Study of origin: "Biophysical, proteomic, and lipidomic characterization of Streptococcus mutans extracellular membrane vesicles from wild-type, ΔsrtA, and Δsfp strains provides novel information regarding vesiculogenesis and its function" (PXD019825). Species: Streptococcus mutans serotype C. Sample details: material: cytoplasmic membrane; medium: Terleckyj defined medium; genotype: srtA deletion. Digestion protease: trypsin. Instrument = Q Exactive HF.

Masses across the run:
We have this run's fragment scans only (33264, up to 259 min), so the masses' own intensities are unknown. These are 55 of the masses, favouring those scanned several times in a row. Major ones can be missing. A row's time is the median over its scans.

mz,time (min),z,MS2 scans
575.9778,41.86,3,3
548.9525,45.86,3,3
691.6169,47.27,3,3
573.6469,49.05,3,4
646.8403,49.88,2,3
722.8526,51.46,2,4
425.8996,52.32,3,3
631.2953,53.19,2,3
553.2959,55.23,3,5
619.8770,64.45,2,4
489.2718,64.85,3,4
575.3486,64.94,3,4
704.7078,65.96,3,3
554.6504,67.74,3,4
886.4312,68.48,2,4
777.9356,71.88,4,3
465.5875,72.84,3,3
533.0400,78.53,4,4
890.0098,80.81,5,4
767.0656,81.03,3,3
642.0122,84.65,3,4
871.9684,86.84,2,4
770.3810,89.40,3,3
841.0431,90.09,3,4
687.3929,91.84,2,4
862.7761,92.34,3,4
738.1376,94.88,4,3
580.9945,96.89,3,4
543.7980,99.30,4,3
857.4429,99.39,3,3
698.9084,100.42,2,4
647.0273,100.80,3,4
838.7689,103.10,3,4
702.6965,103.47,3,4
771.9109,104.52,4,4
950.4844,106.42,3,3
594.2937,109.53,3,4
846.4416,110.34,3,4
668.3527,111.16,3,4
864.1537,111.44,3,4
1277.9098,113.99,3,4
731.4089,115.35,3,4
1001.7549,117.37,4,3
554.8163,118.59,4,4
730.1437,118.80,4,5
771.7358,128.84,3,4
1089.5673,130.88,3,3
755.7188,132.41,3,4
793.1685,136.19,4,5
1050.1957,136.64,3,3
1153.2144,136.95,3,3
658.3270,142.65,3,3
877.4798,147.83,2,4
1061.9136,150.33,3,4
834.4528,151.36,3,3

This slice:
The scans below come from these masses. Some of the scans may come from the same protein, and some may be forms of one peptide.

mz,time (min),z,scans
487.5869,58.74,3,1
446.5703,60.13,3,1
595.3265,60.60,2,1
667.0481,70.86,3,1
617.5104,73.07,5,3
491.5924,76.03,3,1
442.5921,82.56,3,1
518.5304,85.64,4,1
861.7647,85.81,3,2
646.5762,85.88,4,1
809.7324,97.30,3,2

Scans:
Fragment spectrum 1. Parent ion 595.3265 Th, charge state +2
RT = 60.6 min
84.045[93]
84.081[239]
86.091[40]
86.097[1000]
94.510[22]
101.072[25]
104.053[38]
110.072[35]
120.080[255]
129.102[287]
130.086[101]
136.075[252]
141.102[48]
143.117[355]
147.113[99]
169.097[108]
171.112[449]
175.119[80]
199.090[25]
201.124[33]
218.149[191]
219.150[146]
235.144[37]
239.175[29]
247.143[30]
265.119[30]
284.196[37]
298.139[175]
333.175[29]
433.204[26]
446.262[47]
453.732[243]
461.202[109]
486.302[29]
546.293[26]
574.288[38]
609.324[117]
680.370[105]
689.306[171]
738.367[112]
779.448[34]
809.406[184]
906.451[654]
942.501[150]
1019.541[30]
Marked peaks: 84.05 -> imm. E-H2O; 84.08 -> imm. K-NH3; 86.10 -> imm. L/I; 129.10 -> y1-H2O; 130.09 -> y1-NH3; 136.08 -> imm. Y; 141.10 -> int. PA-CO; 143.12 -> a2; 147.11 -> y1; 169.10 -> int. PA; 171.11 -> b2; 201.12 -> y2-NH3; 218.15 -> y2; 284.20 -> b3; 298.14 -> int. PAE; 333.18 -> y3; 446.26 -> y4; 453.73 -> y8 2+; 461.20 -> int. PAEY; 574.29 -> int. PAEYL; 609.32 -> y5; 738.37 -> y6; 809.41 -> y7; 906.45 -> y8; 1019.54 -> y9
Best match: AVIPAEYLDAK
Confidence: 99%

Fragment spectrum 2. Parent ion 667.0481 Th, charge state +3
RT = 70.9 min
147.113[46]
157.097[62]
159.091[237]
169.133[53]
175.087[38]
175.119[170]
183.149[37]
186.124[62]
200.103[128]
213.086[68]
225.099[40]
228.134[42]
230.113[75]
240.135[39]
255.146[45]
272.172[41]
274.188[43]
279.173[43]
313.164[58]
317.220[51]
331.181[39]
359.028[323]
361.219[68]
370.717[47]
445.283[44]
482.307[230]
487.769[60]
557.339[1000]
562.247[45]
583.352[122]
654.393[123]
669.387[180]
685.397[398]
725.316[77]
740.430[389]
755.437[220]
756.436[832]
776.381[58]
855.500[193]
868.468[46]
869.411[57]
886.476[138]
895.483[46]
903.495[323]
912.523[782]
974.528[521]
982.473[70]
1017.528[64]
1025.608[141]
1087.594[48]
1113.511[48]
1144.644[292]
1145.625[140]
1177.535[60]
Marked peaks: 157.10 -> int. GV; 175.12 -> y1; 200.10 -> int. AQ; 228.13 -> int. VQ; 274.19 -> y2; 279.17 -> y5 2+; 361.22 -> y3; 370.72 -> b7 2+; 487.77 -> b9 2+; 557.34 -> y5; 669.39 -> b6; 685.40 -> y6; 740.43 -> b7; 756.44 -> y7; 855.50 -> y8; 886.48 -> b8-NH3; 903.50 -> b8; 912.52 -> y9; 974.53 -> b9; 1025.61 -> y10; 1144.64 -> b11
Best match: KAEVQLAYAIGVAQPVSVR
Confidence: 99%

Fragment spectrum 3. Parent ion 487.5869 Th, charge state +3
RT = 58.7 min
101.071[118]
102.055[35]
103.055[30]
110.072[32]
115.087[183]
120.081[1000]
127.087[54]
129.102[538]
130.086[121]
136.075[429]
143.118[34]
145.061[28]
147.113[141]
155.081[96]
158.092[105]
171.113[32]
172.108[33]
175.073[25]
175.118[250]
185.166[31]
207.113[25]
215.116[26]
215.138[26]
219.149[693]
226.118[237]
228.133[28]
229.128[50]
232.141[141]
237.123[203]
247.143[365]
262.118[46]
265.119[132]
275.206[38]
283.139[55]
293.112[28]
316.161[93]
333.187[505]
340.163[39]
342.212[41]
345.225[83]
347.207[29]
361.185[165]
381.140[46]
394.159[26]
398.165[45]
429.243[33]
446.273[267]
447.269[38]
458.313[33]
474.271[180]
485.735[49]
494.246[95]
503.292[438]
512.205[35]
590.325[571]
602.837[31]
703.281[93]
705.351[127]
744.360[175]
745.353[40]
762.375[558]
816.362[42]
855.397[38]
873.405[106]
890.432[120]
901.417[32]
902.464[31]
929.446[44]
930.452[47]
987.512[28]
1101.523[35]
Marked peaks: 101.07 -> imm. Q; 120.08 -> imm. F; 127.09 -> int. GP-CO; 143.12 -> int. IG-CO; 145.06 -> int. SG; 155.08 -> int. GP; 158.09 -> y1-NH3; 171.11 -> int. IG; 175.12 -> y1; 215.12 -> y2-NH3; 215.14 -> int. LT; 219.15 -> a2; 226.12 -> int. PQ; 228.13 -> int. IGG; 232.14 -> y2; 247.14 -> b2; 283.14 -> int. GPQ; 316.16 -> y3-NH3; 333.19 -> y3; 340.16 -> int. GGPQ; 398.17 -> int. PQGD; 429.24 -> y4-NH3; 446.27 -> y4; 474.27 -> b5; 485.74 -> y10-NH3 2+; 494.25 -> y10 2+; 503.29 -> y5; 590.33 -> y6; 705.35 -> y7; 744.36 -> y8-H2O; 745.35 -> y8-NH3; 762.38 -> y8; 873.41 -> y9-NH3; 890.43 -> y9; 1101.52 -> y12
Best match: FVIGGPQGDSGLTGR
Confidence: 99%

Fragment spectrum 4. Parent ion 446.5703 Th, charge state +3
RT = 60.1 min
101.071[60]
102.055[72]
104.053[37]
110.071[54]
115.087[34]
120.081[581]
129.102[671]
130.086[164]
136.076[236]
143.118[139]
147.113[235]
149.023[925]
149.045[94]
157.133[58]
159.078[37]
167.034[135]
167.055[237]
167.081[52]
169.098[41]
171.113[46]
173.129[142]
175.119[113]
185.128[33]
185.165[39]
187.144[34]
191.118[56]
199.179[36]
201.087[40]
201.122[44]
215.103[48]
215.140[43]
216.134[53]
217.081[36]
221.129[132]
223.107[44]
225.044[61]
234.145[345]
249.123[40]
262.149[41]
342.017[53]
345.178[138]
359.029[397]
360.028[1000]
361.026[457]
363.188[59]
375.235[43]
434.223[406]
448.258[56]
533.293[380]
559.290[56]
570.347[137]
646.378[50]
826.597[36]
Marked peaks: 102.06 -> imm. E; 120.08 -> imm. F; 129.10 -> y1-H2O; 130.09 -> y1-NH3; 147.11 -> y1; 215.10 -> b2; 216.13 -> y2-H2O; 234.15 -> y2; 345.18 -> y3-H2O; 363.19 -> y3; 434.22 -> y4; 533.29 -> y5; 646.38 -> y6
Best match: VDTFGTALVAESK
Confidence: 99%

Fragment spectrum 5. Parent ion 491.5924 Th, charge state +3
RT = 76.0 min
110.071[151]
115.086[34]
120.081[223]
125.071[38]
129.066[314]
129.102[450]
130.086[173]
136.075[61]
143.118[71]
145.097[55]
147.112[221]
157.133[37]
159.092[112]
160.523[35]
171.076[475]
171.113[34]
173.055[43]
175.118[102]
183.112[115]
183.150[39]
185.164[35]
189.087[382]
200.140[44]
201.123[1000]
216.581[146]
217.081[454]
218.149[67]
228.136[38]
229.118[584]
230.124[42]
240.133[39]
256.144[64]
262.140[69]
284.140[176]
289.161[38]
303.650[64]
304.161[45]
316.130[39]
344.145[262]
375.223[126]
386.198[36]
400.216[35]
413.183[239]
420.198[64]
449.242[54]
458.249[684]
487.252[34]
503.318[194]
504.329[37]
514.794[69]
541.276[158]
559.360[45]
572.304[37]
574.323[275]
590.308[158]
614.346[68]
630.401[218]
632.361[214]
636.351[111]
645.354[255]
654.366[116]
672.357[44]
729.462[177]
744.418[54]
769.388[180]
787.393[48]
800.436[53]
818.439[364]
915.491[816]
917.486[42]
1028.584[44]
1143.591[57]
Marked peaks: 129.10 -> y1-H2O; 130.09 -> y1-NH3; 147.11 -> y1; 159.09 -> imm. W; 189.09 -> a2; 217.08 -> b2; 262.14 -> y2; 344.15 -> int. DID; 375.22 -> y3; 413.18 -> int. PWE; 449.24 -> y7-H2O 2+; 458.25 -> y7 2+; 503.32 -> y4; 514.79 -> y8 2+; 541.28 -> int. PWEK; 572.30 -> y9 2+; 614.35 -> y5-H2O; 632.36 -> y5; 769.39 -> int. PWEKLD; 800.44 -> y6-H2O; 818.44 -> y6; 915.49 -> y7; 1028.58 -> y8
Best match: TDIDLPWEKLDK
Confidence: 99%

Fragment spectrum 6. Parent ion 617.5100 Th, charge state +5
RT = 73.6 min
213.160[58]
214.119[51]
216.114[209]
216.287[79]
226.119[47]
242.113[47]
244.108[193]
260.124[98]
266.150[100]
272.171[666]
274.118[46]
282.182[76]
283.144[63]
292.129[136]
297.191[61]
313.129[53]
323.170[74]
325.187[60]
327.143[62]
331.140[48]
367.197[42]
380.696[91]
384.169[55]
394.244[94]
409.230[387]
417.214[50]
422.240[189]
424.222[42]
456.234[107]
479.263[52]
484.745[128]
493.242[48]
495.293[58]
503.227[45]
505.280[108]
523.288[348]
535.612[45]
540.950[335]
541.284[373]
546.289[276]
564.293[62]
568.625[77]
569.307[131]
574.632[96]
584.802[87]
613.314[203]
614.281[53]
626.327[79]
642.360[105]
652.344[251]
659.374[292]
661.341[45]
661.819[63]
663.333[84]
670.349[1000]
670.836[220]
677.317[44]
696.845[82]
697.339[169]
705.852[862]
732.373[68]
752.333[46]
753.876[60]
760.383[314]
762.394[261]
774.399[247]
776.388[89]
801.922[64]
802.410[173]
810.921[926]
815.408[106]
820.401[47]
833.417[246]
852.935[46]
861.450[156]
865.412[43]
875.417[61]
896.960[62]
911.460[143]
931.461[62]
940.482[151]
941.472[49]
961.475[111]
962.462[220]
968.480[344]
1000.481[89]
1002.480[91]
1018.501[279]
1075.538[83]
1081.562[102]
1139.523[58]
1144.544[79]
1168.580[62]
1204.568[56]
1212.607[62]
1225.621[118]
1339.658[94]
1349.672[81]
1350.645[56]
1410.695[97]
Marked peaks: 484.75 -> y8 2+; 802.41 -> y14 2+; 968.48 -> y8; 1139.52 -> b9
Best match: FSWIEVTFENPQVQIHASPEHVVMTR picked at isotope +2
Confidence: 40%
Lower-ranked matches: FSWIEVTFEN(deam)PQVQIHASPEHVVMTR picked at isotope +1 (10%)
Either deamidation, or the instrument picked a heavier isotope.

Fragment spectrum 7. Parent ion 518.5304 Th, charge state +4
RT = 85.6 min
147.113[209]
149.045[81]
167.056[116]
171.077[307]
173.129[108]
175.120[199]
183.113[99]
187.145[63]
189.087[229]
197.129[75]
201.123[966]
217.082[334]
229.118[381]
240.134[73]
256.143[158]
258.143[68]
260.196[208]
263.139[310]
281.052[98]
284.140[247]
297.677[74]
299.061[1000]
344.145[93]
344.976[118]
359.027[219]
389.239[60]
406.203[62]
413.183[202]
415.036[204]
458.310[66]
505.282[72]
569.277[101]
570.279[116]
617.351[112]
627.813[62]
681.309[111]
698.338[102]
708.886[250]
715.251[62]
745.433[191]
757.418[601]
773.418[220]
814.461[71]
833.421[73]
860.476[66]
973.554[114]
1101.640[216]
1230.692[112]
Relative to scan 5, the neutral mass is about 598.34 Da heavier. The peaks in common include scan 5's b2 and y1. Moved by the same mass, divided by the ion's charge: that scan's y2 to 860.48 (y7 here), y3 to 973.55 (y8 here), y4 to 1101.64 (y9 here), y5 to 1230.69 (y10 here), y7 2+ to 757.42 (y12 2+ here).
Marked peaks: 147.11 -> y1; 189.09 -> a2; 217.08 -> b2; 260.20 -> y2; 344.15 -> int. DID; 389.24 -> y3; 413.18 -> int. PWE; 505.28 -> y12 3+; 617.35 -> y5; 708.89 -> y11 2+; 745.43 -> y6; 757.42 -> y12 2+; 833.42 -> b14-NH3 2+; 860.48 -> y7; 973.55 -> y8; 1101.64 -> y9; 1230.69 -> y10
Best match: TDIDLPWEKLDKVEELK
Confidence: 99%

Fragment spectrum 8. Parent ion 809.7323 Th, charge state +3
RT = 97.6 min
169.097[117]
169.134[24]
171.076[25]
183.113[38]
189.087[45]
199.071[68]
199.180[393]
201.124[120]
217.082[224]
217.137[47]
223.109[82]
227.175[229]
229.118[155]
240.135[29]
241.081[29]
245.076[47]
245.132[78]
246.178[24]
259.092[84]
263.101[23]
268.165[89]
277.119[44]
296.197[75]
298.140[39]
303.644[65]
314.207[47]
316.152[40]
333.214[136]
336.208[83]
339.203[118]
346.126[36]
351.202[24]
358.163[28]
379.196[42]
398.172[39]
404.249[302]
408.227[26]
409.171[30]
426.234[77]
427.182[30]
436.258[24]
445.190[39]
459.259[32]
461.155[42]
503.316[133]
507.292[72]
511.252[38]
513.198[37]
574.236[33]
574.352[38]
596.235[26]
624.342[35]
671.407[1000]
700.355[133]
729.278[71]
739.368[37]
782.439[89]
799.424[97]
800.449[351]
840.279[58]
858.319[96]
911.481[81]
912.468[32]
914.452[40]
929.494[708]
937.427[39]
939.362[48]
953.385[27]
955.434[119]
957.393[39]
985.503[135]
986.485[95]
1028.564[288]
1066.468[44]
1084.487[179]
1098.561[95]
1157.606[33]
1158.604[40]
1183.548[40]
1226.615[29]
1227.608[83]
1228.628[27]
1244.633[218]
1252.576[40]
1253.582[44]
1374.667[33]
Marked peaks: 169.10 -> int. PA; 183.11 -> int. IS-H2O; 189.09 -> int. DT-CO; 199.07 -> int. DT-H2O; 199.18 -> a2; 201.12 -> int. IS; 217.08 -> int. DT; 227.18 -> b2; 229.12 -> int. EV; 241.08 -> int. EE-H2O; 245.08 -> int. DE; 246.18 -> y2; 259.09 -> int. EE; 263.10 -> int. FD; 268.17 -> int. PAV; 296.20 -> b3-H2O; 298.14 -> int. EPA; 314.21 -> b3; 316.15 -> int. EVS; 333.21 -> y3; 336.21 -> y7 2+; 339.20 -> int. PAVA; 346.13 -> int. TDE; 358.16 -> int. EVE; 398.17 -> int. SYF; 404.25 -> y4; 426.23 -> int. PAVAS; 427.18 -> int. EEPA; 445.19 -> int. TDEV; 459.26 -> b4-H2O; 503.32 -> y5; 511.25 -> int. ISYF; 513.20 -> int. SYFD; 574.35 -> y6; 624.34 -> b5; 671.41 -> y7; 739.37 -> b6; 782.44 -> y8-H2O; 800.45 -> y8; 911.48 -> y9-H2O; 912.47 -> y9-NH3; 929.49 -> y9; 937.43 -> b8-H2O; 955.43 -> b8; 1028.56 -> y10; 1066.47 -> b9-H2O; 1084.49 -> b9; 1157.61 -> y11; 1158.60 -> y11 13C; 1183.55 -> b10; 1226.62 -> y12-H2O; 1227.61 -> y12-NH3; 1244.63 -> y12; 1252.58 -> b11-H2O; 1253.58 -> b11-H2O 13C
Best match: IISYFDTDEVSEVEEPAVASVK
Confidence: 99%

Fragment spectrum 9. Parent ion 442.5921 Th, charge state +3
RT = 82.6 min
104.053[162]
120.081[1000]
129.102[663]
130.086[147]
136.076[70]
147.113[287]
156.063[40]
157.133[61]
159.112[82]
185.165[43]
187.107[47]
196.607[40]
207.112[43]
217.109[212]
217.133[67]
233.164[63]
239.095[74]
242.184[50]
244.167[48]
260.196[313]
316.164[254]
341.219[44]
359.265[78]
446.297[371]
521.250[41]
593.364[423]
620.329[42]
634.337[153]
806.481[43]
Marked peaks: 104.05 -> imm. M; 120.08 -> imm. F; 129.10 -> y1-H2O; 130.09 -> y1-NH3; 147.11 -> y1; 159.11 -> int. SV-CO; 187.11 -> int. SV; 242.18 -> y2-H2O; 260.20 -> y2; 359.27 -> y3; 446.30 -> y4; 593.36 -> y5; 634.34 -> b6; 806.48 -> y8
Best match: MKFIGGVFSVLK
Confidence: 99%

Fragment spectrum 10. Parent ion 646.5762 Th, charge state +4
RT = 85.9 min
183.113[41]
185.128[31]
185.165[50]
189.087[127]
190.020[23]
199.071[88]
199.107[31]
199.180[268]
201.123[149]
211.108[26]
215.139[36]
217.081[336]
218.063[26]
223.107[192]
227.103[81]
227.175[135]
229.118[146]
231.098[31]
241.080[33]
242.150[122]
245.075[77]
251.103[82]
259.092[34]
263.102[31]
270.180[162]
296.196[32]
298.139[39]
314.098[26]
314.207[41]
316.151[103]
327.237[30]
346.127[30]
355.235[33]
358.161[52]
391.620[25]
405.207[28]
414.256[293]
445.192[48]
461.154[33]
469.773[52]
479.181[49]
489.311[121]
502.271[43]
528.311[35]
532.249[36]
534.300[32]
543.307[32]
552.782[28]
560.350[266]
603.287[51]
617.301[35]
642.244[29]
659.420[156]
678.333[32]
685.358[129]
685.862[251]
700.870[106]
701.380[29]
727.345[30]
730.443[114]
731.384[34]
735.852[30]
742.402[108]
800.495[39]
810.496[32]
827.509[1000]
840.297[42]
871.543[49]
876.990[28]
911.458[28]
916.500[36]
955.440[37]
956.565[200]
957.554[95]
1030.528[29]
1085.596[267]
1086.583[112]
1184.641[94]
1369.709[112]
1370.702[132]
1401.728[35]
Against scan 8, the neutral mass is about 156.10 Da heavier. Recurring here: that scan's b2, b3 and b8. Moved by the same mass, divided by the ion's charge: scan 8's y3 to 489.31 (y4 here), y4 to 560.35 (y5 here), y5 to 659.42 (y6 here), y7 to 827.51 (y8 here), y7 2+ to 414.26 (y8 2+ here).
Marked peaks: 183.11 -> int. IS-H2O; 189.09 -> int. DT-CO; 199.07 -> int. DT-H2O; 199.11 -> int. EP-CO; 199.18 -> a2; 201.12 -> int. IS; 211.11 -> int. EV-H2O; 217.08 -> int. DT; 223.11 -> int. SY-CO; 227.10 -> int. EP; 227.18 -> b2; 229.12 -> int. EV; 231.10 -> int. EE-CO; 241.08 -> int. EE-H2O; 242.15 -> int. AVA; 245.08 -> int. DE; 251.10 -> int. SY; 259.09 -> int. EE; 263.10 -> int. FD; 296.20 -> b3-H2O; 298.14 -> int. EPA; 314.21 -> b3; 316.15 -> int. EVS; 346.13 -> int. TDE; 358.16 -> int. EVE; 414.26 -> y8 2+; 445.19 -> int. TDEV; 461.15 -> int. DTDE; 469.77 -> y9-H2O 2+; 489.31 -> y4; 534.30 -> y10-H2O 2+; 543.31 -> y10 2+; 560.35 -> y5; 659.42 -> y6; 700.87 -> y13 2+; 827.51 -> y8; 955.44 -> b8; 956.57 -> y9; 1085.60 -> y10
Best match: IISYFDTDEVSEVEEPAVASVKR
Confidence: 99%

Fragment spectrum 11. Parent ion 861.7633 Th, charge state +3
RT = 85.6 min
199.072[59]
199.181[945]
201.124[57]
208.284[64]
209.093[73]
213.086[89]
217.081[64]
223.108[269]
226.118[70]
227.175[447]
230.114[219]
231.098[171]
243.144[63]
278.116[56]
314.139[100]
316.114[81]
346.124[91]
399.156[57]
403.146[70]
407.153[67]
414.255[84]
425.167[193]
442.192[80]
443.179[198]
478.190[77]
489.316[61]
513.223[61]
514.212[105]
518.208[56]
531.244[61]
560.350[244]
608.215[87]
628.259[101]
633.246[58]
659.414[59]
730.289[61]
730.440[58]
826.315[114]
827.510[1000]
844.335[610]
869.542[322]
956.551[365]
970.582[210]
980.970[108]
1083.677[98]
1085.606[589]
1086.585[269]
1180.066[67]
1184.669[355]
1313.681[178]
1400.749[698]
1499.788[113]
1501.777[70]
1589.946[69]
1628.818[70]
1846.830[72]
Same neutral mass as scan 10, in a different charge state and at about the same time. The peaks in common include that scan's b2, y4, y5, y6, y8, y8 2+, y9 and y10.
Marked peaks: 199.07 -> int. DT-H2O; 199.18 -> a2; 201.12 -> int. IS; 217.08 -> int. DT; 227.18 -> b2; 346.12 -> int. TDE; 414.26 -> y8 2+; 489.32 -> y4; 560.35 -> y5; 659.41 -> y6; 827.51 -> y8; 956.55 -> y9; 1085.61 -> y10; 1184.67 -> y11; 1313.68 -> y12; 1400.75 -> y13; 1499.79 -> y14; 1628.82 -> y15
Best match: IISYFDTDEVSEVEEPAVASVKR
Confidence: 99%

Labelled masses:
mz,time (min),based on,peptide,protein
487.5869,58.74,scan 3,FVIGGPQGDSGLTGR,metK
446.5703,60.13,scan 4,VDTFGTALVAESK,metK
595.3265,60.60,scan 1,AVIPAEYLDAK,metK
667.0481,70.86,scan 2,KAEVQLAYAIGVAQPVSVR,metK
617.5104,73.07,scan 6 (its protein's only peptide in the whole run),FSWIEVTFENPQVQIHASPEHVVMTR picked at isotope +2 (only a guess),"ITIH4 of Bos taurus, a contaminant, if the peptide is right (rests on one peptide)"
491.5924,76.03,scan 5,TDIDLPWEKLDK,metK
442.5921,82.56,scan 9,MKFIGGVFSVLK,secE
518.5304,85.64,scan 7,TDIDLPWEKLDKVEELK,metK
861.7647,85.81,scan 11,IISYFDTDEVSEVEEPAVASVKR,sepF
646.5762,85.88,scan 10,IISYFDTDEVSEVEEPAVASVKR,sepF
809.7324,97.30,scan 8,IISYFDTDEVSEVEEPAVASVK,sepF

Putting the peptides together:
- Scans 1, 2, 3, 4, 5 and 7: 6 peptides of S-adenosylmethionine synthase (metK, Q8DT23). These scans cover residues 222-232, 243-257, 306-337 and 376-392 of its 397 residues.
- Scans 8, 10 and 11: 2 peptides of Cell division protein SepF (sepF, Q8DVD7). These scans cover residues 10-32 of its 191 residues.